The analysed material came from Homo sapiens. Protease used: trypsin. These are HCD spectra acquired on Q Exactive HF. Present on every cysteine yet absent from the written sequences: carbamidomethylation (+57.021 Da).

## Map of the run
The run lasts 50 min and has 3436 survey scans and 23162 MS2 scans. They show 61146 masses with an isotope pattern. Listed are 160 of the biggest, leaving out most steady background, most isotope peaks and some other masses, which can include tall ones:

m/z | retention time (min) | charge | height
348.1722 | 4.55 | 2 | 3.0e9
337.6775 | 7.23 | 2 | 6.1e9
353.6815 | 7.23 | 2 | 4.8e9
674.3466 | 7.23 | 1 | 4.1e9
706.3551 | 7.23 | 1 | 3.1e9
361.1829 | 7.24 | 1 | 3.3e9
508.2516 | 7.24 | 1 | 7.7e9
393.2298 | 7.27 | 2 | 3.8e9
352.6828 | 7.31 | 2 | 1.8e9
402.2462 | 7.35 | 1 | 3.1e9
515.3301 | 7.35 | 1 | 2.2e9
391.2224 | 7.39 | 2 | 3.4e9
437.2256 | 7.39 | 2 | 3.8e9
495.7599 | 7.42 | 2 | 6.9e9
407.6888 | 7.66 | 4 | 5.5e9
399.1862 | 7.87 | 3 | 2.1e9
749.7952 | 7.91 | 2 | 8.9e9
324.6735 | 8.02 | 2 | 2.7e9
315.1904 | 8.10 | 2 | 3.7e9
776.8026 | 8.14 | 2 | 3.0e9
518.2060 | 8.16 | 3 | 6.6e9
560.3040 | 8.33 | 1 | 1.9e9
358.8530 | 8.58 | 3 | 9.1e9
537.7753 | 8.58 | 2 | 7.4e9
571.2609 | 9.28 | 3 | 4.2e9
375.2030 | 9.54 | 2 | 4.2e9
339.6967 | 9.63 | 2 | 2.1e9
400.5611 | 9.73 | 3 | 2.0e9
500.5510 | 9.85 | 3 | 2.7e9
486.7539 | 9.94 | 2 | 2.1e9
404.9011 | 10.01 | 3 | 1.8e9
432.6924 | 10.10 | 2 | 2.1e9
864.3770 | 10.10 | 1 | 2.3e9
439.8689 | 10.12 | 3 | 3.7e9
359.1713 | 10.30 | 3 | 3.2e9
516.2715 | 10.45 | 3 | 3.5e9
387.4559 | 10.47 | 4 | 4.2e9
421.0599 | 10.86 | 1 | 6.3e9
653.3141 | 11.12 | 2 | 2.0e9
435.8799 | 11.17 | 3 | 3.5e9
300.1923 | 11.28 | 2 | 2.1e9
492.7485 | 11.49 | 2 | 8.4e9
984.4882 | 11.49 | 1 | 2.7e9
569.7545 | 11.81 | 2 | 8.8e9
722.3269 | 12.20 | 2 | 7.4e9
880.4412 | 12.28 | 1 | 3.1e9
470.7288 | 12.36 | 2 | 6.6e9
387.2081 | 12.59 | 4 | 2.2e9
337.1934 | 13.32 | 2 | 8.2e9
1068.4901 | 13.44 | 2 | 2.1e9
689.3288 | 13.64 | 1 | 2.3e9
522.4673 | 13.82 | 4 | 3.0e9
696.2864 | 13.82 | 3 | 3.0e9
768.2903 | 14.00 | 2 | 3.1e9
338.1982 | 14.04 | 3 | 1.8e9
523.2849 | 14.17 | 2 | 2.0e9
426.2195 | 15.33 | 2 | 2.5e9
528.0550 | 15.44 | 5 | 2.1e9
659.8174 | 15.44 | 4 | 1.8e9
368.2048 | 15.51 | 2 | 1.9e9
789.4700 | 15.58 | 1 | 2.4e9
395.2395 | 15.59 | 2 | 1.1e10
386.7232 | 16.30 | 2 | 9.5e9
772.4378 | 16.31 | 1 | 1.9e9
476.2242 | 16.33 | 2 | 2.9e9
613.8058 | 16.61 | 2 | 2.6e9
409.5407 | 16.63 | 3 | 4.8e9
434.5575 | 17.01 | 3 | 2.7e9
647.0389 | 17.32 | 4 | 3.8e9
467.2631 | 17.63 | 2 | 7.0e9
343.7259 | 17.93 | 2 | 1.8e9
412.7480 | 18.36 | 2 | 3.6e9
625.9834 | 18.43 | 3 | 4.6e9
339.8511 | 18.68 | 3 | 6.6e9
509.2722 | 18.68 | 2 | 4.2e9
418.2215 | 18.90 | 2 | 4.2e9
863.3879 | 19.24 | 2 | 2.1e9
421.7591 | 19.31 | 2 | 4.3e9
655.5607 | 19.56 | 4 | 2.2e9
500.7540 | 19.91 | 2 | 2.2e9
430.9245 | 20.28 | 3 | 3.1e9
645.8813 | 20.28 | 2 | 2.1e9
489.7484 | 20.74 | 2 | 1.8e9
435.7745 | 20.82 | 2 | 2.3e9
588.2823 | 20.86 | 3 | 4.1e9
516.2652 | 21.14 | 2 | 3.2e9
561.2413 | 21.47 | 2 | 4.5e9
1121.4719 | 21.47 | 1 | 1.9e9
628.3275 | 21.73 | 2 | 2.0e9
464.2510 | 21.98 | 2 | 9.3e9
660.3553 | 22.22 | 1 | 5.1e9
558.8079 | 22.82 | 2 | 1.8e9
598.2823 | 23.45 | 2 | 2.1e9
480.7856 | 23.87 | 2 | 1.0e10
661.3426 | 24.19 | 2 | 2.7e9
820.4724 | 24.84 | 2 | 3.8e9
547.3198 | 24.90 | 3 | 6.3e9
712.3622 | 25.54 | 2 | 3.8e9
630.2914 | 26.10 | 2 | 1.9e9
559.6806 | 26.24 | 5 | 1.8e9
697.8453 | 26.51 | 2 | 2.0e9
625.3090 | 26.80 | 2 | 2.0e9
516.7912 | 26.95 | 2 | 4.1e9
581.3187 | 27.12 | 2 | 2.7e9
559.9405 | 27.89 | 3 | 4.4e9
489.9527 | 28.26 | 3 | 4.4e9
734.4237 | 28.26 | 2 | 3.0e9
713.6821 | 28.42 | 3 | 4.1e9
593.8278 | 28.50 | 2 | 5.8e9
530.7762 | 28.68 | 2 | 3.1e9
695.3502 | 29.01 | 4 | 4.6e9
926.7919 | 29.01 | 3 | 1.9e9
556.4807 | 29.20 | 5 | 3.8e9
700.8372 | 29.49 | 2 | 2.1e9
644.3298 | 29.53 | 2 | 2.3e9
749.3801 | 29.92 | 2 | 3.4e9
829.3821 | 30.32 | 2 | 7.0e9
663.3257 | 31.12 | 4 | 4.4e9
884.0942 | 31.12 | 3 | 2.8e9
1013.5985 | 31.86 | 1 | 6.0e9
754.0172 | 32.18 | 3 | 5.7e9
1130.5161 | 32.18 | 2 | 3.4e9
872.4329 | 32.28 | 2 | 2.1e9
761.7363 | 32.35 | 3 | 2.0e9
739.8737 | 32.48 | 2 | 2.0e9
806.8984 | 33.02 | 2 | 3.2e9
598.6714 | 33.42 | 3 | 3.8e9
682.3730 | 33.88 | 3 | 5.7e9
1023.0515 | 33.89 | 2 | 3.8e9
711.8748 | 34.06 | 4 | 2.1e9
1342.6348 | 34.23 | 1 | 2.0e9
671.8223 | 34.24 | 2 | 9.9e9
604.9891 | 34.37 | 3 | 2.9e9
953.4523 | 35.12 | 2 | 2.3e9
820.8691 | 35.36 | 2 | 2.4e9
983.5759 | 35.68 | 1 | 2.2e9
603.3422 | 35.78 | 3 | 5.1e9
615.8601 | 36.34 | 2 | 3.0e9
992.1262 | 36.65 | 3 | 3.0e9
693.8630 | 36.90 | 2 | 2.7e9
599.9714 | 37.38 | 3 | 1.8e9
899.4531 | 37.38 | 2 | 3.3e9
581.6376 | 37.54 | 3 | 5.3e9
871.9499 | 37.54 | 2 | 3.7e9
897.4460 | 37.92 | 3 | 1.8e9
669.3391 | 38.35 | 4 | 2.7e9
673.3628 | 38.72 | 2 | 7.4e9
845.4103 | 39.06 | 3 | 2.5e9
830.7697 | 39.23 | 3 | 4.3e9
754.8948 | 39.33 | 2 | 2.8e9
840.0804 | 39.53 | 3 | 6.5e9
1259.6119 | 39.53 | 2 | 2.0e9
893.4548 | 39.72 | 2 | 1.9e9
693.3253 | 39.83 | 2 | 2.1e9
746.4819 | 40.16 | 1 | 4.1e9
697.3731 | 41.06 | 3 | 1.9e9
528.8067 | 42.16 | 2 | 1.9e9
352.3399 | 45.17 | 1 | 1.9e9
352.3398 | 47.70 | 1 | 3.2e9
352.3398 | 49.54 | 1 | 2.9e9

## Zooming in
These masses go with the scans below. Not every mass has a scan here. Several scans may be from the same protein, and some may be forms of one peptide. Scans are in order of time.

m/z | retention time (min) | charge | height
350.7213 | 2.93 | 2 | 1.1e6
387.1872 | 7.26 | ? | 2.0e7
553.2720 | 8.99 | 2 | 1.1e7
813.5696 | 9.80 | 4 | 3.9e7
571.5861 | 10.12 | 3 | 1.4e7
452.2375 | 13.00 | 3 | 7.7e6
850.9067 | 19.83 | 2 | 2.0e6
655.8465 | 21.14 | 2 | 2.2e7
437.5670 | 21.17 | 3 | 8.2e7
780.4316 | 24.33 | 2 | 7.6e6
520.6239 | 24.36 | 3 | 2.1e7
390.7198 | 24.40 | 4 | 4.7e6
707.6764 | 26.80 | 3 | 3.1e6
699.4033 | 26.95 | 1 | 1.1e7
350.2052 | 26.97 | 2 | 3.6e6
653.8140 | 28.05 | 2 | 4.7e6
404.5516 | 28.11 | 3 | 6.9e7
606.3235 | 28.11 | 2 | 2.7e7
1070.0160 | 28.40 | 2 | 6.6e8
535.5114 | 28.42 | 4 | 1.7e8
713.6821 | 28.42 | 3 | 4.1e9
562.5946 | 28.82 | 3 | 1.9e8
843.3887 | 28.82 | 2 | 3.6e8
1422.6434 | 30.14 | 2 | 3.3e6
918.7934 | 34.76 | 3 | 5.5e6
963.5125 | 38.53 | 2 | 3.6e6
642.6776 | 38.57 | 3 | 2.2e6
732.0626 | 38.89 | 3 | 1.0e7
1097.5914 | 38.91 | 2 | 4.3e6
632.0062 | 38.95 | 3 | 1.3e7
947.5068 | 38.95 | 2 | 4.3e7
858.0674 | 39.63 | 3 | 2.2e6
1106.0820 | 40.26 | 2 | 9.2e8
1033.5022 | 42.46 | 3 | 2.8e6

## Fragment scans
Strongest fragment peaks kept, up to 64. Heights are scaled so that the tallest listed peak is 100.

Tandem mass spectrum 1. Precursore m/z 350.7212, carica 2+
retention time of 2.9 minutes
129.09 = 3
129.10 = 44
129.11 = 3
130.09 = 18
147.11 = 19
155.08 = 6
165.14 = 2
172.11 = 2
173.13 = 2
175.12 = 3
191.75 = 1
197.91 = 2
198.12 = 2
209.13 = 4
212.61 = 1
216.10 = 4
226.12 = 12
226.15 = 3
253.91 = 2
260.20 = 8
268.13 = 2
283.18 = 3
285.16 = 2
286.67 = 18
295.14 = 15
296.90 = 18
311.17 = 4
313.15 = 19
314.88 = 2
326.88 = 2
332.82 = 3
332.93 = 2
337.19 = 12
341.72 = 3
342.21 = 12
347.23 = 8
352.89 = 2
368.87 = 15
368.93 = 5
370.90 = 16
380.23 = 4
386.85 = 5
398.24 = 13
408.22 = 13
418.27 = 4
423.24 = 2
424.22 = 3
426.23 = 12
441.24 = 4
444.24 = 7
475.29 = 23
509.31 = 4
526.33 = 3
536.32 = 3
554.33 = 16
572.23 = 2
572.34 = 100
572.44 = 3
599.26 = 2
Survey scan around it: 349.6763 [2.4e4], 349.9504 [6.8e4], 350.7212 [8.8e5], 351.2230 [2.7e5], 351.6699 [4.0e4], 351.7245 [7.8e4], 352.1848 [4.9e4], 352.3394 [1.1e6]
Assignment: PKGASLK (45%) or KPGATVK (30%) or something unlisted (25%)
More than one peptide fits the precursor and some of the fragments.
Interpreted peaks (top candidate): y1-H2O = 129.10 | y1-NH3 = 130.09 | y1 = 147.11 | b2-NH3 = 209.13 | GAS internal = 216.10 | b2 = 226.15 | y2 = 260.20 | b3 = 283.18 | b4-NH3 = 337.19 | parent-H2O^2 = 341.72 | parent-NH3^2 = 342.21 | y3 = 347.23 | y4 = 418.27 | b5-H2O = 423.24 | b5-NH3 = 424.22 | b5 = 441.24 | y5 = 475.29 | a6 = 526.33 | b6-H2O = 536.32 | b6 = 554.33

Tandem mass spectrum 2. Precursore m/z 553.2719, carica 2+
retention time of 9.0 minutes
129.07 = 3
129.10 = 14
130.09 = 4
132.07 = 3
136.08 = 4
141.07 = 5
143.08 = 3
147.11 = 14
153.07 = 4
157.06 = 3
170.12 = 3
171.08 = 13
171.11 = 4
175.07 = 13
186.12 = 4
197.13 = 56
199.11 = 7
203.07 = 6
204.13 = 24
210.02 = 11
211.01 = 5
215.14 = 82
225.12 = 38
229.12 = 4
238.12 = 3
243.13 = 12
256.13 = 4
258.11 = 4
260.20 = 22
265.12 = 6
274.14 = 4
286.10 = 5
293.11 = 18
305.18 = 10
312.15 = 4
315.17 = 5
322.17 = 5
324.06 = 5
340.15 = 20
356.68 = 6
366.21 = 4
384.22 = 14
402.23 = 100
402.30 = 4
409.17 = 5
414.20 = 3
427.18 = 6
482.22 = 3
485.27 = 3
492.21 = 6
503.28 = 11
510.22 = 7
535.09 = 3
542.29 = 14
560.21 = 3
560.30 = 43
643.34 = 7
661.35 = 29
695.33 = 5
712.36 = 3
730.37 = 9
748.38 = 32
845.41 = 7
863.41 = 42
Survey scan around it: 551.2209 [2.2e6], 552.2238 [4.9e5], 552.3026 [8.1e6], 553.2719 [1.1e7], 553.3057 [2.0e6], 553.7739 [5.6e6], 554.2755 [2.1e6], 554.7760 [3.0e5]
Assignment: ELDSTGTPTGK (99%)
Protein: Cadherin-5 (CDH5, P33151)
Interpreted peaks: y1-H2O = 129.10 | y1-NH3 = 130.09 | y1 = 147.11 | TP-CO internal = 171.11 | DS-CO internal = 175.07 | y2-H2O = 186.12 | TP internal = 199.11 | DS internal = 203.07 | y2 = 204.13 | a2 = 215.14 | b2-H2O = 225.12 | LD internal = 229.12 | GTP-H2O internal = 238.12 | b2 = 243.13 | GTP internal = 256.13 | y3 = 305.18 | y7-H2O^2 = 322.17 | b3-H2O = 340.15 | y4-H2O = 384.22 | y4 = 402.23 | b4-H2O = 427.18 | y5-H2O = 485.27 | y5 = 503.28 | y6-H2O = 542.29 | y6 = 560.30 | y7-H2O = 643.34 | y7 = 661.35 | y8-H2O = 730.37 | y8 = 748.38 | y9-H2O = 845.41 | y9 = 863.41

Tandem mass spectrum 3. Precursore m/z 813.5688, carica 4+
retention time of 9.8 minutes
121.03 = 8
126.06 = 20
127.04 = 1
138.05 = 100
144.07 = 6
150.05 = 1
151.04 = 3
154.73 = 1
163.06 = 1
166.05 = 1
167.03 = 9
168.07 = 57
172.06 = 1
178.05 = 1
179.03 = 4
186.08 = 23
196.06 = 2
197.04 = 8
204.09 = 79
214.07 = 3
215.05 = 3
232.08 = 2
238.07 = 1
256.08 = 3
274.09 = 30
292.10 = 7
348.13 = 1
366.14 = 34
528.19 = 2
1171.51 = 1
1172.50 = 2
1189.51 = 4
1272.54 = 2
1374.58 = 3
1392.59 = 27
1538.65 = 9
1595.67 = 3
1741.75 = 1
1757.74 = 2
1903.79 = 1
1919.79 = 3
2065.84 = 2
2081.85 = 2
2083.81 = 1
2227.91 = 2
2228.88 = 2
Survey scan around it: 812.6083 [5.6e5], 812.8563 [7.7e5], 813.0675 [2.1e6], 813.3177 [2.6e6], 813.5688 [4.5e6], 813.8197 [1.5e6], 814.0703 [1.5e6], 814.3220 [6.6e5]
Assignment: not identified

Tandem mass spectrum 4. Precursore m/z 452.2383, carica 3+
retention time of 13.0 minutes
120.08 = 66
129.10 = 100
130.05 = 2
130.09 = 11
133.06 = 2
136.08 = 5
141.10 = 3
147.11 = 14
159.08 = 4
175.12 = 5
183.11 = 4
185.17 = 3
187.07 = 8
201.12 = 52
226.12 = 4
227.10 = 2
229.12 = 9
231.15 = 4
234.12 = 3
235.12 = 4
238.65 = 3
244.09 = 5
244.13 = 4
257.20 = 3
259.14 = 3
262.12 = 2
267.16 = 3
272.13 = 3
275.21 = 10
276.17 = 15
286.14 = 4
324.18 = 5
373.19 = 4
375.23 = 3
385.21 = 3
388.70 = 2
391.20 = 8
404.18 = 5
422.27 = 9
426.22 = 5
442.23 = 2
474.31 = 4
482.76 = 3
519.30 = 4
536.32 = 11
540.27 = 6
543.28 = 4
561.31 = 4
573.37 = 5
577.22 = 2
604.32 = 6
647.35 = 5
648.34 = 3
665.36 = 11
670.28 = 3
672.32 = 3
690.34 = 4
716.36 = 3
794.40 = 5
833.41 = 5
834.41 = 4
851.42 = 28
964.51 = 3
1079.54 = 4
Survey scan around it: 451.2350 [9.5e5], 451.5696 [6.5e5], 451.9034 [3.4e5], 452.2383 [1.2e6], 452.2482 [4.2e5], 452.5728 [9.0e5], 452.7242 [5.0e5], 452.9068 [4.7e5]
Assignment: KYTFVVPEDTR (35%) or something unlisted (65%)
Protein: Cadherin-5 (CDH5, P33151), if the peptide is right
Interpreted peaks: Imm-F = 120.08 | Imm-Y = 136.08 | y1 = 175.12 | y2-NH3 = 259.14 | y2 = 276.17 | y3-H2O = 373.19 | y3 = 391.20 | b8^2 = 482.76 | b4 = 540.27 | y6 = 716.36 | b8 = 964.51 | b9 = 1079.54

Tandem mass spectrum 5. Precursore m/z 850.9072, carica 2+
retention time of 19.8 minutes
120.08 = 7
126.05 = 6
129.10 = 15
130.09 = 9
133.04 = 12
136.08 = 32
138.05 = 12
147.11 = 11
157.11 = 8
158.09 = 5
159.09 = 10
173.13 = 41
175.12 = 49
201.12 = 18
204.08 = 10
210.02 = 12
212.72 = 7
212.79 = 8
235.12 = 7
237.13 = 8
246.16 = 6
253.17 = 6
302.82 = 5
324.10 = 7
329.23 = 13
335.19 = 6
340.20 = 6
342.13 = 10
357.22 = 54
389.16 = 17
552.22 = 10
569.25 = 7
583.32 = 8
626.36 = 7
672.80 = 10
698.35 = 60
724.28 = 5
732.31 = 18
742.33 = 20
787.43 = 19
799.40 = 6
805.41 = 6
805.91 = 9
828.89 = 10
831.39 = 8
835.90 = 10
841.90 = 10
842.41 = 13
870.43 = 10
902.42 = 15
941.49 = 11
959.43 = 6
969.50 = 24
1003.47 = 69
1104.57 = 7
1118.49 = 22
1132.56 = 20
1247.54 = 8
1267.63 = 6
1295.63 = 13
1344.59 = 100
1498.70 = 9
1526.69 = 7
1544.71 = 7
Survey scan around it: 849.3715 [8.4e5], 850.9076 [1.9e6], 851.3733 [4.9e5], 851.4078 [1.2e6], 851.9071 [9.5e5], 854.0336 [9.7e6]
Assignment: SLRPEDTAVYYCAR (99%)
Protein: Immunoglobulin gamma-1 heavy chain (P0DOX5)
Interpreted peaks: Imm-C(cam) = 133.04 | Imm-Y = 136.08 | y1-H2O = 157.11 | y1-NH3 = 158.09 | a2 = 173.13 | y1 = 175.12 | b2 = 201.12 | y2 = 246.16 | YC internal = 324.10 | a3 = 329.23 | b3-NH3 = 340.20 | PED internal = 342.13 | b3 = 357.22 | y3-NH3 = 389.16 | y4-NH3 = 552.22 | y4 = 569.25 | b5 = 583.32 | y11^2 = 672.80 | b6 = 698.35 | y5 = 732.31 | y12-NH3^2 = 742.33 | b7 = 799.40 | y6 = 831.39 | parent-H2O^2 = 841.90 | parent-H2O^2 M+1 = 842.41 | b8 = 870.43 | y7 = 902.42 | b9 = 969.50 | y8 = 1003.47 | a10 = 1104.57 | y9 = 1118.49 | b10 = 1132.56 | y10 = 1247.54 | a11 = 1267.63 | b11 = 1295.63 | y11 = 1344.59 | a13 = 1498.70 | b13 = 1526.69

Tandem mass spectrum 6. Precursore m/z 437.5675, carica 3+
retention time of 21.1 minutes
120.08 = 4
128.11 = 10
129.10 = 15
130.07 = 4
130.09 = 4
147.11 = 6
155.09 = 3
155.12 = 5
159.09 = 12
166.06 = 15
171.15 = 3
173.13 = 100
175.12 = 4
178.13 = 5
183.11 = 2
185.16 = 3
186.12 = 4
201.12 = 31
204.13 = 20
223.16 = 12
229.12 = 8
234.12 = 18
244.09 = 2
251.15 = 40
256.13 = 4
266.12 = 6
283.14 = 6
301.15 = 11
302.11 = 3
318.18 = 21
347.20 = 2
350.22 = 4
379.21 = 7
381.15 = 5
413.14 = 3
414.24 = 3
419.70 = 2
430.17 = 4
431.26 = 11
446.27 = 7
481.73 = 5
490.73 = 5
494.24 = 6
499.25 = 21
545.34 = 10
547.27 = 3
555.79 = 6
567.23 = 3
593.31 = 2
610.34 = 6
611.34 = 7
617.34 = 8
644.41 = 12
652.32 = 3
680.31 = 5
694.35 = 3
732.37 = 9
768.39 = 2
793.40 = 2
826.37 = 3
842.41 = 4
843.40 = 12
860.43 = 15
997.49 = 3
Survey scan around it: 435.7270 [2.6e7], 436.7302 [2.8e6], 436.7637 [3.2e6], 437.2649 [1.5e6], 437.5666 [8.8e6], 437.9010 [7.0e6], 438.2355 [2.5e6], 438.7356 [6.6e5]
Assignment: TVLHQDWLNGK (99%)
Protein: Immunoglobulin gamma-1 heavy chain (P0DOX5) (or a close relative)
Interpreted peaks: y1-H2O = 129.10 | y1-NH3 = 130.09 | y1 = 147.11 | Imm-W = 159.09 | a2 = 173.13 | b2-H2O = 183.11 | y2-H2O = 186.12 | b2 = 201.12 | y2 = 204.13 | LH-CO internal = 223.16 | QD internal = 244.09 | LH internal = 251.15 | HQ internal = 266.12 | y3-NH3 = 301.15 | DW internal = 302.11 | y3 = 318.18 | VLH internal = 350.22 | LHQ internal = 379.21 | HQD internal = 381.15 | y4-NH3 = 414.24 | QDW internal = 430.17 | y4 = 431.26 | y8-NH3^2 = 490.73 | LHQD internal = 494.24 | y8^2 = 499.25 | y9-NH3^2 = 547.27 | y9^2 = 555.79 | HQDW internal = 567.23 | y5 = 617.34 | b6 = 694.35 | y6 = 732.37 | y7-H2O = 842.41 | y7-NH3 = 843.40 | y7 = 860.43 | y8 = 997.49

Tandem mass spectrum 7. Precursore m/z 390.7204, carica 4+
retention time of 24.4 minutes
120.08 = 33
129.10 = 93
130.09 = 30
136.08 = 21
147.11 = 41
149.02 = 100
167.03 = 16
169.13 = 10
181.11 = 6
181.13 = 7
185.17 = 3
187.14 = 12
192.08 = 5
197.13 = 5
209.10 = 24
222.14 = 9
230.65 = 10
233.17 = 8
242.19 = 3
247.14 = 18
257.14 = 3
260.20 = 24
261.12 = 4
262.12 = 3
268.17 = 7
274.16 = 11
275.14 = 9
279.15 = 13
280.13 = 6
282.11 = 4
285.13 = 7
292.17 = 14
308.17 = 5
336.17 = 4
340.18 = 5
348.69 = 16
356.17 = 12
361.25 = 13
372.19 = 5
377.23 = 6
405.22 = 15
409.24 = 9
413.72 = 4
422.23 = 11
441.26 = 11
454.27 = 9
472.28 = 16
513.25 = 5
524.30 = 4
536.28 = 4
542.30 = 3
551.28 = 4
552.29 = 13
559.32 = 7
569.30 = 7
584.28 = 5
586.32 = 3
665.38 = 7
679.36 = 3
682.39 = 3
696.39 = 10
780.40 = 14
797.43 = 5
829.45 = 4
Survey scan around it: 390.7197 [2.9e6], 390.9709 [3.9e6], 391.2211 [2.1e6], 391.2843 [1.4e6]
Assignment: KYPVAHFIDQTLK (99%)
Protein: Plasma protease C1 inhibitor (SERPING1, P05155)
Interpreted peaks: Imm-F = 120.08 | y1-H2O = 129.10 | y1-NH3 = 130.09 | Imm-Y = 136.08 | y1 = 147.11 | y2-H2O = 242.19 | y2 = 260.20 | PVA internal = 268.17 | b2-H2O = 274.16 | b2-NH3 = 275.14 | b2 = 292.17 | VAH internal = 308.17 | b6-NH3^2 = 340.18 | b6^2 = 348.69 | AHF internal = 356.17 | y3 = 361.25 | b3-NH3 = 372.19 | PVAH internal = 405.22 | b7-NH3^2 = 413.72 | b7^2 = 422.23 | y4-NH3 = 472.28 | HFID internal = 513.25 | b9^2 = 536.28 | b5-NH3 = 542.30 | PVAHF internal = 552.29 | b5 = 559.32 | y10^2 = 586.32 | PVAHFI internal = 665.38 | b6-NH3 = 679.36 | b6 = 696.39

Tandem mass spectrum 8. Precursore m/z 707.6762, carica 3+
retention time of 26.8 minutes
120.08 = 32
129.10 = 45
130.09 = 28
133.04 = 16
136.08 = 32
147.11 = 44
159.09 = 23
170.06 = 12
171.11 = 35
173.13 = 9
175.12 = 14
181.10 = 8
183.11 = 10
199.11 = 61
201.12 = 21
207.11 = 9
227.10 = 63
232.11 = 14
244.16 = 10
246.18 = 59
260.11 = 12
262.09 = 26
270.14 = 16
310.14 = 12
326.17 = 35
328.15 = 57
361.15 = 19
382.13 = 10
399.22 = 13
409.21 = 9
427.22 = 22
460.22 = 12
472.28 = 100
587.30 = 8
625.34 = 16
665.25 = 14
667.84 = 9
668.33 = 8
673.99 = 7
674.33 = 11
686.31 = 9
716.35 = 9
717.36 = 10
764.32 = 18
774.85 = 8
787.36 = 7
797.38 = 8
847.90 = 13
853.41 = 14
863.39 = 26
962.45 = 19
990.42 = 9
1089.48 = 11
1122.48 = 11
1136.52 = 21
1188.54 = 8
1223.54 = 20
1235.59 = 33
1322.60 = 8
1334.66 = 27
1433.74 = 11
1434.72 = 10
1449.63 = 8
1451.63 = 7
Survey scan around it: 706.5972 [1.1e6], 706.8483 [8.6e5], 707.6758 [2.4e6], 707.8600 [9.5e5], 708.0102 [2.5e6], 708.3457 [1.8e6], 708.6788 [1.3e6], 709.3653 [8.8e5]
Assignment: TPEVTCVVVD[-18.0106]VSHEDPEVK (60%) or TPEVTCVVVDVS[-18.0106]HEDPEVK (25%)
Same sequence; the site is what is uncertain.
Protein: Immunoglobulin gamma-1 heavy chain (P0DOX5) (or a close relative)
Interpreted peaks (top candidate): y1-H2O = 129.10 | y1-NH3 = 130.09 | Imm-C(cam) = 133.04 | y1 = 147.11 | a2 = 171.11 | VT-CO internal = 173.13 | b2-H2O = 181.10 | VT-H2O internal = 183.11 | b2 = 199.11 | VT internal = 201.12 | PE internal = 227.10 | CV-CO internal = 232.11 | y2 = 246.18 | CV internal = 260.11 | TC internal = 262.09 | b3-H2O = 310.14 | PEV internal = 326.17 | b3 = 328.15 | VTC internal = 361.15 | HED internal = 382.13 | a4 = 399.22 | b4-H2O = 409.21 | b4 = 427.22 | VTCV internal = 460.22 | y4 = 472.28 | y5 = 587.30 | y12^2 = 667.84 | y18^3 = 673.99 | y18^3 M+1 = 674.33 | PEVTCV internal = 686.31 | y6 = 716.35 | y13^2 = 717.36 | b7 = 787.36 | y14^2 = 797.38 | y15^2 = 847.90 | y7 = 853.41 | y10 = 1136.52 | y11 = 1235.59 | y12 = 1334.66 | y13 = 1433.74

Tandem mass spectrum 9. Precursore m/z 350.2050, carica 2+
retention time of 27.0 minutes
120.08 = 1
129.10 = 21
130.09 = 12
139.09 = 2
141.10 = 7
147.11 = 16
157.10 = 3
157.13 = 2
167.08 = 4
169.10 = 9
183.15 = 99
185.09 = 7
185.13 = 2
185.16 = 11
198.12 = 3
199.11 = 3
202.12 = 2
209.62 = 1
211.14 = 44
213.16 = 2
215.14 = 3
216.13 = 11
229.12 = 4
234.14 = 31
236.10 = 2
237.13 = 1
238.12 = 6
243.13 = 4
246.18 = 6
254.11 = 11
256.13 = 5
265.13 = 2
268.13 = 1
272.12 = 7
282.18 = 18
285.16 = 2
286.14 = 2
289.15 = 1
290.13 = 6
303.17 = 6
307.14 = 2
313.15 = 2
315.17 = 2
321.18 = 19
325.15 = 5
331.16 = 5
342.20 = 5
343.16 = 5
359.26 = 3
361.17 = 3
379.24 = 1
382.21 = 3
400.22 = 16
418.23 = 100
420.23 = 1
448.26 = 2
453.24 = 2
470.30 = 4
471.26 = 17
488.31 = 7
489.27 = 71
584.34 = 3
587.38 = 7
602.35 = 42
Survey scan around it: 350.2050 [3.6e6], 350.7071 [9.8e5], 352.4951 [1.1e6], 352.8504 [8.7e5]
Assignment: PLAPSSK (99%)
Protein: Immunoglobulin gamma-1 heavy chain (P0DOX5) (or a close relative)
Interpreted peaks: y1-H2O = 129.10 | y1-NH3 = 130.09 | AP-CO internal = 141.10 | y1 = 147.11 | PS-CO internal = 157.10 | LA-CO internal = 157.13 | PS-H2O internal = 167.08 | AP internal = 169.10 | a2 = 183.15 | PS internal = 185.09 | LA internal = 185.13 | y4^2 = 209.62 | b2 = 211.14 | y2-H2O = 216.13 | y2 = 234.14 | APS-H2O internal = 238.12 | PSS-H2O internal = 254.11 | APS internal = 256.13 | PSS internal = 272.12 | b3 = 282.18 | y3-H2O = 303.17 | y3 = 321.18 | APSS internal = 343.16 | b4 = 379.24 | y4-H2O = 400.22 | y4 = 418.23 | b5-H2O = 448.26 | y5-H2O = 471.26 | y5 = 489.27 | y6-H2O = 584.34 | y6 = 602.35

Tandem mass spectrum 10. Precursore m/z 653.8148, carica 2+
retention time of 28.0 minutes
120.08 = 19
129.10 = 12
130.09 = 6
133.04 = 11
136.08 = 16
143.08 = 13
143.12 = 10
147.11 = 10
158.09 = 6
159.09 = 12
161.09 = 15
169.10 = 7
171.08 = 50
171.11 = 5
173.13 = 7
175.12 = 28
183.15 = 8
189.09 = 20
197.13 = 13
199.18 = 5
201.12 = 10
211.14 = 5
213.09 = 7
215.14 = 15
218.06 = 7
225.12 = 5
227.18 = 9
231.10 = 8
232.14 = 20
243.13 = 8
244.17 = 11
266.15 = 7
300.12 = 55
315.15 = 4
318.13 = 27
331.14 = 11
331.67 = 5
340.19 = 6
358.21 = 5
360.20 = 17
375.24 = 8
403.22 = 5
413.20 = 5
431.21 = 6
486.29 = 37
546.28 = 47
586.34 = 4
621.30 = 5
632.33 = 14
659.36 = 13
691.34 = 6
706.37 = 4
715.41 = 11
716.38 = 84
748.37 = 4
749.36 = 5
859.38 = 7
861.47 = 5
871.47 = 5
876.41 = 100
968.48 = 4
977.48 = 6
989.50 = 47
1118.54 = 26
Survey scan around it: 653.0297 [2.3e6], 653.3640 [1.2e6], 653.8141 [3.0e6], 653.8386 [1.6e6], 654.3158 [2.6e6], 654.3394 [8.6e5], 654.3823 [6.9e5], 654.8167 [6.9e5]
Assignment: STELCGLWQGR (99%)
Protein: Phosphatidylcholine-sterol acyltransferase (LCAT, P04180)
Interpreted peaks: Imm-C(cam) = 133.04 | GL-CO internal = 143.12 | y1-NH3 = 158.09 | Imm-W = 159.09 | a2 = 161.09 | b2-H2O = 171.08 | GL internal = 171.11 | y1 = 175.12 | b2 = 189.09 | TE-H2O internal = 213.09 | EL-CO internal = 215.14 | CG internal = 218.06 | EL-H2O internal = 225.12 | TE internal = 231.10 | y2 = 232.14 | EL internal = 243.13 | b3-H2O = 300.12 | WQ internal = 315.15 | b3 = 318.13 | LCG internal = 331.14 | y3 = 360.20 | a4 = 403.22 | b4-H2O = 413.20 | b4 = 431.21 | y4 = 546.28 | y5 = 659.36 | y6 = 716.38 | y7-NH3 = 859.38 | y7 = 876.41 | y8 = 989.50 | y9 = 1118.54

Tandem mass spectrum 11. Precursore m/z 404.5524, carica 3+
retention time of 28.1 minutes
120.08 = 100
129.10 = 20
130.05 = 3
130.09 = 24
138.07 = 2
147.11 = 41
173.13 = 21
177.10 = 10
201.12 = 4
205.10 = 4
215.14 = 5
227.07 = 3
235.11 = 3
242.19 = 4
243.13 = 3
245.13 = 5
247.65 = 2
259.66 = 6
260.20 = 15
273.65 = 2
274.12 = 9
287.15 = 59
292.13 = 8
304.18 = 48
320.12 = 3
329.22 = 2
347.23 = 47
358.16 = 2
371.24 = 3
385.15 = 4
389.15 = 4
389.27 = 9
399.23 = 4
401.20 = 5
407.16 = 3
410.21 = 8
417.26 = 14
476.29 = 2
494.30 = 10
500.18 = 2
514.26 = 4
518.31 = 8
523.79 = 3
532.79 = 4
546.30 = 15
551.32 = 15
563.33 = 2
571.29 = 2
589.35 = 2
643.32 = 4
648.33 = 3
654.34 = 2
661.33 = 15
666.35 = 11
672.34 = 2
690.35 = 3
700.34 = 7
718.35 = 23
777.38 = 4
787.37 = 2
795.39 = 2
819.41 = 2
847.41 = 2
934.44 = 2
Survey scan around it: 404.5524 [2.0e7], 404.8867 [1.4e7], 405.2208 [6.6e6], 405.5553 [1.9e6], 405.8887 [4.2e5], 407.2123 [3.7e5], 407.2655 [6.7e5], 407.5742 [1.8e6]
Assignment: FRIEDGFSLK (99%)
Protein: Antithrombin-III (SERPINC1, P01008)
Interpreted peaks: Imm-F = 120.08 | y1-H2O = 129.10 | y1-NH3 = 130.09 | y1 = 147.11 | SL-CO internal = 173.13 | GF-CO internal = 177.10 | SL internal = 201.12 | GF internal = 205.10 | IE-CO internal = 215.14 | FS internal = 235.11 | y2-H2O = 242.19 | IE internal = 243.13 | y4^2 = 247.65 | y2 = 260.20 | b4^2 = 273.65 | GFS-H2O internal = 274.12 | b2-NH3 = 287.15 | GFS internal = 292.13 | b2 = 304.18 | DGF internal = 320.12 | y3-H2O = 329.22 | y3 = 347.23 | IED internal = 358.16 | a3 = 389.27 | RIE internal = 399.23 | DGFS internal = 407.16 | b3 = 417.26 | y4-H2O = 476.29 | y4 = 494.30 | RIED internal = 514.26 | a4 = 518.31 | y9-H2O^2 = 523.79 | y9^2 = 532.79 | b4 = 546.30 | y5 = 551.32 | b5-H2O = 643.32 | y6-H2O = 648.33 | b5 = 661.33 | y6 = 666.35 | a6 = 690.35 | b6-H2O = 700.34 | b6 = 718.35 | y7-H2O = 777.38 | y7 = 795.39 | b7-H2O = 847.41 | b8-H2O = 934.44

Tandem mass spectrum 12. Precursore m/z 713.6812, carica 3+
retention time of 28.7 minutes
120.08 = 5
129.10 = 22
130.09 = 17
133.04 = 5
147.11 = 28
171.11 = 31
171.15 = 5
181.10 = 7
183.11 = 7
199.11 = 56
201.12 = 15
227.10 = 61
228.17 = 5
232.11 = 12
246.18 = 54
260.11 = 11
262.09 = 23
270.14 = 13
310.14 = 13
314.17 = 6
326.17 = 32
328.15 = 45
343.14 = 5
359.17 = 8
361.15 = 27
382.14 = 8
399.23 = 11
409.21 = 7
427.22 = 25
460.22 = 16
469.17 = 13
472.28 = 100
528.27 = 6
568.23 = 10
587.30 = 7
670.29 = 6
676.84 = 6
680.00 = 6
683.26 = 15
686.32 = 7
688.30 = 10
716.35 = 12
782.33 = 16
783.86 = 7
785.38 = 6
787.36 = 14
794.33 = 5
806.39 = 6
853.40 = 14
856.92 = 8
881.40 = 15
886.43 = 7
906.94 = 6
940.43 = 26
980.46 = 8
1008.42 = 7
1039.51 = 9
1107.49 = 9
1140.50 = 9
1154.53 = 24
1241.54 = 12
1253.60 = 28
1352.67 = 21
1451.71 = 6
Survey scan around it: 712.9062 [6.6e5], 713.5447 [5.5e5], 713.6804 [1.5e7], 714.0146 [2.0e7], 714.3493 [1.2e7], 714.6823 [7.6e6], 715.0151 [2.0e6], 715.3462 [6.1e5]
Assignment: TPEVTCVVVDVSHEDPEVK (99%)
Protein: Immunoglobulin gamma-1 heavy chain (P0DOX5) (or a close relative)
Interpreted peaks: y1-H2O = 129.10 | y1-NH3 = 130.09 | Imm-C(cam) = 133.04 | y1 = 147.11 | a2 = 171.11 | b2-H2O = 181.10 | VT-H2O internal = 183.11 | b2 = 199.11 | VT internal = 201.12 | PE internal = 227.10 | y2-H2O = 228.17 | CV-CO internal = 232.11 | y2 = 246.18 | CV internal = 260.11 | TC internal = 262.09 | b3-H2O = 310.14 | VVD internal = 314.17 | PEV internal = 326.17 | b3 = 328.15 | VTC-H2O internal = 343.14 | CVV internal = 359.17 | VTC internal = 361.15 | HED internal = 382.14 | a4 = 399.23 | b4-H2O = 409.21 | b4 = 427.22 | VTCV internal = 460.22 | SHED internal = 469.17 | y4 = 472.28 | b5 = 528.27 | y5 = 587.30 | b6-H2O = 670.29 | y12^2 = 676.84 | y18^3 = 680.00 | PEVTCV internal = 686.32 | b6 = 688.30 | y6 = 716.35 | b7 = 787.36 | y14^2 = 806.39 | y7 = 853.40 | y15^2 = 856.92 | b8 = 886.43 | y8 = 940.43 | y9 = 1039.51 | y10 = 1154.53 | y11 = 1253.60 | y12 = 1352.67

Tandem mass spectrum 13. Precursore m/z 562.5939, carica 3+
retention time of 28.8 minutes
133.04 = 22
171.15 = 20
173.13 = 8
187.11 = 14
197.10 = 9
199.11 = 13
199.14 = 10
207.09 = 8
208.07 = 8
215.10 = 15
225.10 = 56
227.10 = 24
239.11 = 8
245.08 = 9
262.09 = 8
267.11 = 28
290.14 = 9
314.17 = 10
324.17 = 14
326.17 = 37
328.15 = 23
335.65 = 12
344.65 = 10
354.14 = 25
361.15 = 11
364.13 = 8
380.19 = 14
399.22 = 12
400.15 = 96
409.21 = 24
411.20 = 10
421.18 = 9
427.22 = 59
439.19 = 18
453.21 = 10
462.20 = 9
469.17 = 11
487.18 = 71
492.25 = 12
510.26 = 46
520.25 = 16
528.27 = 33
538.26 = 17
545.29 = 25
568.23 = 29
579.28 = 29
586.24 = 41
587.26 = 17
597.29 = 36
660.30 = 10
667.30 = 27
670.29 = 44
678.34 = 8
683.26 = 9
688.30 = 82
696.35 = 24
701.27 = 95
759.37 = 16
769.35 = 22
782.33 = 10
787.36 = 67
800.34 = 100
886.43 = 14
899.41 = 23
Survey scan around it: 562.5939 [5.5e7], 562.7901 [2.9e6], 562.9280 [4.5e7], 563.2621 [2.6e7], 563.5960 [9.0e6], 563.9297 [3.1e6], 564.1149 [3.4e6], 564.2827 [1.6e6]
Against scan 12, the neutral mass is about 453.26 Da lighter. Recurring here: that scan's b2, b3, b4, b5, b6, b7 and b8. Shifted by that mass: scan 12's y7 to 400.15 (y3 here), y8 to 487.18 (y4 here), y9 to 586.24 (y5 here), y10 to 701.27 (y6 here), y11 to 800.34 (y7 here).
Assignment: TPEVTCVVVDVSHED (99%)
Protein: Immunoglobulin gamma-1 heavy chain (P0DOX5) (or a close relative)
Interpreted peaks: Imm-C(cam) = 133.04 | VV-CO internal = 171.15 | VS internal = 187.11 | SH-CO internal = 197.10 | b2 = 199.11 | VV internal = 199.14 | SH-H2O internal = 207.09 | VD internal = 215.10 | SH internal = 225.10 | PE internal = 227.10 | HE-CO internal = 239.11 | y2-H2O = 245.08 | TC internal = 262.09 | HE internal = 267.11 | VVD internal = 314.17 | VSH internal = 324.17 | PEV internal = 326.17 | b3 = 328.15 | SHE internal = 354.14 | VTC internal = 361.15 | a4 = 399.22 | y3 = 400.15 | b4-H2O = 409.21 | b4 = 427.22 | DVSH internal = 439.19 | VSHE internal = 453.21 | y4-H2O = 469.17 | y4 = 487.18 | b5-H2O = 510.26 | b5 = 528.27 | y5-H2O = 568.23 | y5 = 586.24 | a6 = 660.30 | b6-H2O = 670.29 | y6-H2O = 683.26 | b6 = 688.30 | y6 = 701.27 | a7 = 759.37 | b7-H2O = 769.35 | y7-H2O = 782.33 | b7 = 787.36 | y7 = 800.34 | b8 = 886.43 | y8 = 899.41

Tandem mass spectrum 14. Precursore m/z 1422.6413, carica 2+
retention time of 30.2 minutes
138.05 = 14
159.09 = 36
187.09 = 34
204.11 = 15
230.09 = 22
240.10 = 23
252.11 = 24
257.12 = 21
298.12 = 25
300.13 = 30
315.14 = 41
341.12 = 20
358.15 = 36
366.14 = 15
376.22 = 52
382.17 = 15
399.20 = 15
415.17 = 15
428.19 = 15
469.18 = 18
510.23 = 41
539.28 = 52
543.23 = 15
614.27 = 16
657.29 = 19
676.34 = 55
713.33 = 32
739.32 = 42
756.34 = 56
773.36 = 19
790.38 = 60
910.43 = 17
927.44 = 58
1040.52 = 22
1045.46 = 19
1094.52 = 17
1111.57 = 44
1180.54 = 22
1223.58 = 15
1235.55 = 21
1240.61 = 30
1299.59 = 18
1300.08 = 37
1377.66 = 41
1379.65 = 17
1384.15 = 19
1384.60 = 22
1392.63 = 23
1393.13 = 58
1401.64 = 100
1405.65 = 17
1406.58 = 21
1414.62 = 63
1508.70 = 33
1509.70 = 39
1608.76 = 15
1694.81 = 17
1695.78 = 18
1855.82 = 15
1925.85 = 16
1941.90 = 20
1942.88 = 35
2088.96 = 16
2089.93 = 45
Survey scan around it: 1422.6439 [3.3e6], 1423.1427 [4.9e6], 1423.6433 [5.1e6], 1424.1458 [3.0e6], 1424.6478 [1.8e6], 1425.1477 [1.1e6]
Assignment: [+43.0058]-WQQGNVFSCSVMHEALHNHYTQK (70%) or something unlisted (30%)
Protein: Immunoglobulin gamma-1 heavy chain (P0DOX5) (or a close relative), if the peptide is right
Interpreted peaks: Imm-W = 159.09 | b1 = 230.09 | HN internal = 252.11 | QQ internal = 257.12 | QGN internal = 300.13 | b2-NH3 = 341.12 | b2 = 358.15 | y3 = 376.22 | QGNV internal = 399.20 | NHY internal = 415.17 | QQGN internal = 428.19 | b3-NH3 = 469.18 | y4 = 539.28 | b4 = 543.23 | y5 = 676.34 | b6-NH3 = 739.32 | b6 = 756.34 | y6-NH3 = 773.36 | y6 = 790.38 | y7-NH3 = 910.43 | y7 = 927.44 | y8 = 1040.52 | y18^2 = 1094.52 | y9 = 1111.57 | y10-NH3 = 1223.58 | y21-NH3^2 = 1235.55 | y10 = 1240.61 | y22-NH3^2 = 1299.59 | y22-NH3^2 M+1 = 1300.08 | y11 = 1377.66 | y12 = 1508.70 | y12 M+1 = 1509.70 | y14 = 1694.81 | y16 = 1941.90 | y17 = 2088.96

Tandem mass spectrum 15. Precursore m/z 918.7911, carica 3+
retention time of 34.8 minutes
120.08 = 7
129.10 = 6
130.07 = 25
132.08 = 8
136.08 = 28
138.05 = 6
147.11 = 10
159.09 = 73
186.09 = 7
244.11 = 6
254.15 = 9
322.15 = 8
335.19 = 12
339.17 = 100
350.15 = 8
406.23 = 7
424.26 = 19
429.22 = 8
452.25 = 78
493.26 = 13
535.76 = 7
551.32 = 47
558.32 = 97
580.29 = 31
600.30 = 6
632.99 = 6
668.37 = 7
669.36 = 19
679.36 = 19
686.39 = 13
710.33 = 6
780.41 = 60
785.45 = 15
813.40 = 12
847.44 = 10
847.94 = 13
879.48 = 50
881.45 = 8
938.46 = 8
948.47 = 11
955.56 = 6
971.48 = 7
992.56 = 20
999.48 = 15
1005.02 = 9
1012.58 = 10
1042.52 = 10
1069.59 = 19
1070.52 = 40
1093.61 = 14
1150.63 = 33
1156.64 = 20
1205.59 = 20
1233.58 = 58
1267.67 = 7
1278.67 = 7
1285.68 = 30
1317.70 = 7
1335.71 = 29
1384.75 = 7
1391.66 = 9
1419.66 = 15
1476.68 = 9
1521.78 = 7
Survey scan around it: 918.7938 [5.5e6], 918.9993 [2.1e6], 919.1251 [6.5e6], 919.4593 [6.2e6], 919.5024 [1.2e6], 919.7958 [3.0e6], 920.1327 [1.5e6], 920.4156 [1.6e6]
Assignment: [+43.0058]-IRDTAMFFAHWGQGTLVTVSSASTK (25%) or something unlisted (75%)
Protein: Immunoglobulin gamma-1 heavy chain (P0DOX5), if the peptide is right
Interpreted peaks: Imm-F = 120.08 | a1 = 129.10 | y1 = 147.11 | y3-H2O^2 = 159.09 | y3 = 335.19 | y4 = 406.23 | y5 = 493.26 | y6 = 580.29 | b5 = 600.30 | y7 = 679.36 | b11^2 = 710.33 | y8 = 780.41 | y9 = 879.48 | b16^2 = 938.46 | y10 = 992.56 | y11 = 1093.61 | y12 = 1150.63 | a10 = 1205.59 | b10 = 1233.58 | y14-H2O = 1317.70 | y14 = 1335.71 | a11 = 1391.66 | b11 = 1419.66 | b12 = 1476.68 | y15 = 1521.78

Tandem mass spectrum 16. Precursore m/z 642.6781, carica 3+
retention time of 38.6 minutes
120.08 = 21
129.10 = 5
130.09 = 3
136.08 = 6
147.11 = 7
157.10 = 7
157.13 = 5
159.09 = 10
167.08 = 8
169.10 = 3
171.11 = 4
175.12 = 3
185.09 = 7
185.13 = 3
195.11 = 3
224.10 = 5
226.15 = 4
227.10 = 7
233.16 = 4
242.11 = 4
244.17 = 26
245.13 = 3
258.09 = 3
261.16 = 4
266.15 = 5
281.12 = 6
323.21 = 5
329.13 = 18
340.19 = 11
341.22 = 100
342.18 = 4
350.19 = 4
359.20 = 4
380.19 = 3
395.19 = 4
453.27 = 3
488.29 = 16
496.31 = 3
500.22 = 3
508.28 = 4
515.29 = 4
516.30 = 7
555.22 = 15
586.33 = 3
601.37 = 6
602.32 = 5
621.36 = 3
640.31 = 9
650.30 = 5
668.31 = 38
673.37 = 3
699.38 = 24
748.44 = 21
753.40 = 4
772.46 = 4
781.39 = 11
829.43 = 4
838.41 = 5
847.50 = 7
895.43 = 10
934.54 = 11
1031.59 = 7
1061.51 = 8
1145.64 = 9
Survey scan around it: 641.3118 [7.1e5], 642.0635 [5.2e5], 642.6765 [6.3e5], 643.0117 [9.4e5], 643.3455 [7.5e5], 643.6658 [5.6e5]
Assignment: CPAPELLGGPSVFLFPPK (99%)
Protein: Immunoglobulin gamma-1 heavy chain (P0DOX5) (or a close relative)
Interpreted peaks: Imm-F = 120.08 | y1-H2O = 129.10 | y1-NH3 = 130.09 | y1 = 147.11 | PS-CO internal = 157.10 | PS-H2O internal = 167.08 | PA internal = 169.10 | y3^2 = 171.11 | PS internal = 185.09 | PP internal = 195.11 | GPS-H2O internal = 224.10 | y2-H2O = 226.15 | PE internal = 227.10 | FL-CO internal = 233.16 | GPS internal = 242.11 | y2 = 244.17 | FP internal = 245.13 | b2 = 258.09 | FL internal = 261.16 | PAP internal = 266.15 | y3-H2O = 323.21 | b3 = 329.13 | PEL internal = 340.19 | y3 = 341.22 | PAPE internal = 395.19 | PELL internal = 453.27 | y4 = 488.29 | PAPEL internal = 508.28 | y9^2 = 516.30 | b5 = 555.22 | y5 = 601.37 | PAPELL internal = 621.36 | a6 = 640.31 | b6-H2O = 650.30 | b6 = 668.31 | y6 = 748.44 | a7 = 753.40 | b7 = 781.39 | b8 = 838.41 | y7 = 847.50 | b9 = 895.43 | y8 = 934.54 | y9 = 1031.59 | b11-H2O = 1061.51 | y11 = 1145.64

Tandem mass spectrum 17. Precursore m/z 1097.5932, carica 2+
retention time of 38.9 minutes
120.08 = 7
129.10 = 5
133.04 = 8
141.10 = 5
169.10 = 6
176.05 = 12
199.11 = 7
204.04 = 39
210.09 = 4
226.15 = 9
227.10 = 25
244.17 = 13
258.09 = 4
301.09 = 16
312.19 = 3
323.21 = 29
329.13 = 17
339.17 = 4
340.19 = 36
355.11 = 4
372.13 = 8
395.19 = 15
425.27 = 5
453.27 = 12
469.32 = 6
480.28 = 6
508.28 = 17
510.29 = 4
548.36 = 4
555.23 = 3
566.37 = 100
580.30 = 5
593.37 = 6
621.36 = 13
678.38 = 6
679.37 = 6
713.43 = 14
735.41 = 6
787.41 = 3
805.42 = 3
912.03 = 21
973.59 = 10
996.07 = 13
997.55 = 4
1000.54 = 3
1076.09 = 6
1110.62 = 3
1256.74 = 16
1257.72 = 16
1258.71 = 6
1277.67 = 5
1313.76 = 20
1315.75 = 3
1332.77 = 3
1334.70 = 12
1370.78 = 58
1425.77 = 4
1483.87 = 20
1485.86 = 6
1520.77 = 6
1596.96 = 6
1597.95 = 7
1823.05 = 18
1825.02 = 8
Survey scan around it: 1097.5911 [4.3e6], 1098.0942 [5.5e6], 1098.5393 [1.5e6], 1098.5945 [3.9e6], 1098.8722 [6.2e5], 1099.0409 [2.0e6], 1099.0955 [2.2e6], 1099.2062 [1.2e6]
Assignment: [+43.0058]-CPAPELLGGPSVFLFPPKPK (90%)
Protein: Immunoglobulin gamma-1 heavy chain (P0DOX5) (or a close relative)
Interpreted peaks: Imm-F = 120.08 | y1-H2O = 129.10 | Imm-C(cam) = 133.04 | PA-CO internal = 141.10 | PA internal = 169.10 | a1 = 176.05 | PE-CO internal = 199.11 | b1 = 204.04 | y2-H2O = 226.15 | PE internal = 227.10 | y2 = 244.17 | b2 = 301.09 | PPK internal = 323.21 | PEL internal = 340.19 | b3 = 372.13 | PAPE internal = 395.19 | PELL internal = 453.27 | y4 = 469.32 | PAPEL internal = 508.28 | PELLG internal = 510.29 | y5 = 566.37 | PAPELL internal = 621.36 | y6 = 713.43 | y17^2 = 912.03 | y8 = 973.59 | y19^2 = 996.07 | y11 = 1256.74 | y12 = 1313.76 | y13 = 1370.78 | y14 = 1483.87 | y15 = 1596.96 | y15 M+1 = 1597.95 | y17 = 1823.05

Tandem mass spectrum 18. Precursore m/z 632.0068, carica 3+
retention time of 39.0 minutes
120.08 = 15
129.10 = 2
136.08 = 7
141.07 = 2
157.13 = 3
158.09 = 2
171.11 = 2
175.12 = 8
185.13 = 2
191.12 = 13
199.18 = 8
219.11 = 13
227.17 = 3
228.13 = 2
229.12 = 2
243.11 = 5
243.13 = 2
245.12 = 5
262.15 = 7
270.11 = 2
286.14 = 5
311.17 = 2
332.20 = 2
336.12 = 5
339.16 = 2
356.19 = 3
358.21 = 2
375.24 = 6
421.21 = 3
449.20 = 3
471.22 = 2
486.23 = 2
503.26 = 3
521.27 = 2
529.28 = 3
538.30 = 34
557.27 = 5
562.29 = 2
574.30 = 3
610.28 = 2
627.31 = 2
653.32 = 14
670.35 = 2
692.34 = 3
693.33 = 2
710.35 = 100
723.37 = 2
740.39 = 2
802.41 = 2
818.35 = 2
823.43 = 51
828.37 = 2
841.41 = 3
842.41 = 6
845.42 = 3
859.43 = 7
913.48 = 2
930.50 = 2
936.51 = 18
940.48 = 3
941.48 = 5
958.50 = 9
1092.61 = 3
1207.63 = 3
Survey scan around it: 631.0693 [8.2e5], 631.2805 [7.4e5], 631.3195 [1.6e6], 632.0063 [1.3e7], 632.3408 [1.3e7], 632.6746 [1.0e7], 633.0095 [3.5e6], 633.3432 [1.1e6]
Assignment: AFLNGALDGVILGDYLSR (99%)
Protein: N-acetylmuramoyl-L-alanine amidase (PGLYRP2, Q96PD5)
Interpreted peaks: Imm-F = 120.08 | Imm-Y = 136.08 | AL-CO internal = 157.13 | y1-NH3 = 158.09 | LG internal = 171.11 | y1 = 175.12 | AL internal = 185.13 | a2 = 191.12 | IL-CO internal = 199.18 | b2 = 219.11 | IL internal = 227.17 | LN internal = 228.13 | LD internal = 229.12 | NGA internal = 243.11 | y2-NH3 = 245.12 | y2 = 262.15 | LDG internal = 286.14 | b3 = 332.20 | GDY internal = 336.12 | LNGA internal = 356.19 | y3-NH3 = 358.21 | y3 = 375.24 | LGDY internal = 449.20 | b5-NH3 = 486.23 | b5 = 503.26 | y4-NH3 = 521.27 | y4 = 538.30 | b6-NH3 = 557.27 | b6 = 574.30 | y5 = 653.32 | b7-NH3 = 670.35 | y6-H2O = 692.34 | y6 = 710.35 | b8 = 802.41 | y7 = 823.43 | b9-H2O = 841.41 | b9 = 859.43 | a10 = 930.50 | y8 = 936.51 | b10-H2O = 940.48 | b10-NH3 = 941.48 | b10 = 958.50 | y10 = 1092.61 | y11 = 1207.63

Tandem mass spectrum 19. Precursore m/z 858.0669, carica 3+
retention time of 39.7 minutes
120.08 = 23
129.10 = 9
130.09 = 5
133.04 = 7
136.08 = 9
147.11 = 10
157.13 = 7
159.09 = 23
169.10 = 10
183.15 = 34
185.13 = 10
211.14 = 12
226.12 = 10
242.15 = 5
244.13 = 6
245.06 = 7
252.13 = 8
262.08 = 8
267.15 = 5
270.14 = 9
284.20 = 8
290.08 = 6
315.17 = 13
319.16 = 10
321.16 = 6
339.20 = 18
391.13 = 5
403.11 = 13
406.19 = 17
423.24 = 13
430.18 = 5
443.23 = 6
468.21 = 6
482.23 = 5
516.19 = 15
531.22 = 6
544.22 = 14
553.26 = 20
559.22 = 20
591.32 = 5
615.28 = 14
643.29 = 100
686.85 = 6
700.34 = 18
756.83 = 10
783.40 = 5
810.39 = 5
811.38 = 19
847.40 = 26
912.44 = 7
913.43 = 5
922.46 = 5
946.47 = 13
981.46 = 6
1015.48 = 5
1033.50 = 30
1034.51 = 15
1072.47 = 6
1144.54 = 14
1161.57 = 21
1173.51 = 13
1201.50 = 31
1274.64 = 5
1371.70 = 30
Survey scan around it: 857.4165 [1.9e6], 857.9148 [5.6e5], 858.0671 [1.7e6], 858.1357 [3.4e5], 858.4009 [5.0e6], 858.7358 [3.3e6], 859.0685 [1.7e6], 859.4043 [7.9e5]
Assignment: M[+15.9949]D[-18.0106]WLVPATCEPIQSVFFFSGDK (85%) or something unlisted (15%)
Protein: Vitronectin (VTN, P04004)
Interpreted peaks: Imm-F = 120.08 | y1-H2O = 129.10 | y1-NH3 = 130.09 | Imm-C(cam) = 133.04 | y1 = 147.11 | Imm-W = 159.09 | PA internal = 169.10 | PI-CO internal = 183.15 | PI internal = 211.14 | IQ internal = 242.15 | y2-H2O = 244.13 | b2 = 245.06 | PAT-H2O internal = 252.13 | TC internal = 262.08 | PAT internal = 270.14 | CE internal = 290.08 | QSV internal = 315.17 | y3 = 319.16 | PIQ internal = 339.20 | TCE internal = 391.13 | y4 = 406.19 | PATC internal = 430.18 | b4 = 544.22 | y5 = 553.26 | PATCE internal = 559.22 | b5 = 643.29 | y6 = 700.34 | b7 = 811.38 | y7 = 847.40 | b8 = 912.44 | y8 = 946.47 | y9-H2O = 1015.48 | y9 = 1033.50 | b9 = 1072.47 | y10-NH3 = 1144.54 | y10 = 1161.57 | a10 = 1173.51 | b10 = 1201.50 | y11 = 1274.64 | y12 = 1371.70

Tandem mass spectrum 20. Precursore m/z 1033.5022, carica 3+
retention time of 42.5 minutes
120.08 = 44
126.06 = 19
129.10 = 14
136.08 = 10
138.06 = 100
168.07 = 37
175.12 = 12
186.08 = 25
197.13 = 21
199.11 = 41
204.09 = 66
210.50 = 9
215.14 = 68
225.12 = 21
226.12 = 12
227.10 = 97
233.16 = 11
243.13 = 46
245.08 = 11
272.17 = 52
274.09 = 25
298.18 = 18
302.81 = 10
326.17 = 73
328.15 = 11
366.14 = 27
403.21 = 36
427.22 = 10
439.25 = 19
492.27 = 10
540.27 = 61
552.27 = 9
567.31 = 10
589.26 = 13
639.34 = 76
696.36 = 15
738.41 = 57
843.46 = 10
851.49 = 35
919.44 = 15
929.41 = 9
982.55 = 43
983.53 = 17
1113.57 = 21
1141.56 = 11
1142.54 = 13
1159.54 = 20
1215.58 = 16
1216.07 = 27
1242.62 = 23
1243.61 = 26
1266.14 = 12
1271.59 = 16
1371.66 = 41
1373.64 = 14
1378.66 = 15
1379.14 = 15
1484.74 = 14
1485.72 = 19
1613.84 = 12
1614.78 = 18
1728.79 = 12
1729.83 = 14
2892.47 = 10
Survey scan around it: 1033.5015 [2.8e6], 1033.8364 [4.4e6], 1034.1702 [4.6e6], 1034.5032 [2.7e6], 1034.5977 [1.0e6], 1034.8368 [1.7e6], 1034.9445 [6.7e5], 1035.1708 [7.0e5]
Assignment: ELTPEVLQEW[+31.9898]LDELEEMMLVVHMPR (80%) or something unlisted (20%)
Protein: Antithrombin-III (SERPINC1, P01008), if the peptide is right
Interpreted peaks: y1 = 175.12 | TP internal = 199.11 | a2 = 215.14 | b2-H2O = 225.12 | PE internal = 227.10 | b2 = 243.13 | DE internal = 245.08 | y2 = 272.17 | b3-H2O = 326.17 | TPE internal = 328.15 | y3 = 403.21 | TPEV internal = 427.22 | PEVL internal = 439.25 | y4 = 540.27 | b5-H2O = 552.27 | PEVLQ internal = 567.31 | LQEW[+31.9898] internal = 589.26 | y5 = 639.34 | PEVLQE internal = 696.36 | y6 = 738.41 | y7 = 851.49 | y8 = 982.55 | y9 = 1113.57 | y19^2 = 1215.58 | y10 = 1242.62 | y11 = 1371.66 | y12 = 1484.74 | b12 = 1485.72 | b13 = 1614.78 | y14 = 1728.79

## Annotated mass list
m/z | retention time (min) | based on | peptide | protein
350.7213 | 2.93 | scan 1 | PKGASLK (only a guess) | -
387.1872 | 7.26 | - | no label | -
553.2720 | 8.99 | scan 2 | ELDSTGTPTGK | CDH5
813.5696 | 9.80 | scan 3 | no label | -
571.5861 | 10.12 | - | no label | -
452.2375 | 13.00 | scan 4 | KYTFVVPEDTR (only a guess) | CDH5, if the peptide is right
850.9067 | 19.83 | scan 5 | SLRPEDTAVYYCAR | Immunoglobulin gamma-1 heavy chain (P0DOX5)
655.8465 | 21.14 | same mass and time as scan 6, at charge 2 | TVLHQDWLNGK | Immunoglobulin gamma-1 heavy chain (P0DOX5) (or a close relative)
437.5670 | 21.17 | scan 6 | TVLHQDWLNGK | Immunoglobulin gamma-1 heavy chain (P0DOX5) (or a close relative)
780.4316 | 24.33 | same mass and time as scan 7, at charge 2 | KYPVAHFIDQTLK | SERPING1
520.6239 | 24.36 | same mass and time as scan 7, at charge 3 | KYPVAHFIDQTLK | SERPING1
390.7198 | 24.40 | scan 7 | KYPVAHFIDQTLK | SERPING1
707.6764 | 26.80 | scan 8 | TPEVTCVVVD[-18.0106]VSHEDPEVK (site uncertain) | Immunoglobulin gamma-1 heavy chain (P0DOX5) (or a close relative)
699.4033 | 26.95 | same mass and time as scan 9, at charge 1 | PLAPSSK | Immunoglobulin gamma-1 heavy chain (P0DOX5) (or a close relative)
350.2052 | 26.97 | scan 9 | PLAPSSK | Immunoglobulin gamma-1 heavy chain (P0DOX5) (or a close relative)
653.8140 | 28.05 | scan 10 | STELCGLWQGR | LCAT
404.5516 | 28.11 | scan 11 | FRIEDGFSLK | SERPINC1
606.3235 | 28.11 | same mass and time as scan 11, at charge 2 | FRIEDGFSLK | SERPINC1
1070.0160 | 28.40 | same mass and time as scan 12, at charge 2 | TPEVTCVVVDVSHEDPEVK | Immunoglobulin gamma-1 heavy chain (P0DOX5) (or a close relative)
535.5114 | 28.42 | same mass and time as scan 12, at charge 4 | TPEVTCVVVDVSHEDPEVK | Immunoglobulin gamma-1 heavy chain (P0DOX5) (or a close relative)
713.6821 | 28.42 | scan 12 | TPEVTCVVVDVSHEDPEVK | Immunoglobulin gamma-1 heavy chain (P0DOX5) (or a close relative)
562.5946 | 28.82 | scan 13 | TPEVTCVVVDVSHED | Immunoglobulin gamma-1 heavy chain (P0DOX5) (or a close relative)
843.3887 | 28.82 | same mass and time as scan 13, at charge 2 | TPEVTCVVVDVSHED | Immunoglobulin gamma-1 heavy chain (P0DOX5) (or a close relative)
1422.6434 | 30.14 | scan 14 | [+43.0058]-WQQGNVFSCSVMHEALHNHYTQK (uncertain) | Immunoglobulin gamma-1 heavy chain (P0DOX5) (or a close relative), if the peptide is right
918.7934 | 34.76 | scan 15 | [+43.0058]-IRDTAMFFAHWGQGTLVTVSSASTK (only a guess) | Immunoglobulin gamma-1 heavy chain (P0DOX5), if the peptide is right
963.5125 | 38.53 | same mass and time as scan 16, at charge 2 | CPAPELLGGPSVFLFPPK | Immunoglobulin gamma-1 heavy chain (P0DOX5) (or a close relative)
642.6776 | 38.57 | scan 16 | CPAPELLGGPSVFLFPPK | Immunoglobulin gamma-1 heavy chain (P0DOX5) (or a close relative)
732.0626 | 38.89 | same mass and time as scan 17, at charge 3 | [+43.0058]-CPAPELLGGPSVFLFPPKPK | Immunoglobulin gamma-1 heavy chain (P0DOX5) (or a close relative)
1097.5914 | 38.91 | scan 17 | [+43.0058]-CPAPELLGGPSVFLFPPKPK | Immunoglobulin gamma-1 heavy chain (P0DOX5) (or a close relative)
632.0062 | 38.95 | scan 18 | AFLNGALDGVILGDYLSR | PGLYRP2
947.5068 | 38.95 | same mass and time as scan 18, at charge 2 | AFLNGALDGVILGDYLSR | PGLYRP2
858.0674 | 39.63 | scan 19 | M[+15.9949]D[-18.0106]WLVPATCEPIQSVFFFSGDK | VTN
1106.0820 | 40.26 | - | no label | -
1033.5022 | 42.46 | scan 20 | ELTPEVLQEW[+31.9898]LDELEEMMLVVHMPR (uncertain) | SERPINC1, if the peptide is right

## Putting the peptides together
- Scans 5, 6, 8, 9, 12, 13, 16 and 17: 7 peptides of Immunoglobulin gamma-1 heavy chain (P0DOX5). These scans cover residues 85-98, 129-135, 231-250, 258-276 and 309-319 of its 449 residues. 6 of the peptides could also come from a close relative. Scans 14 and 15 may belong here too.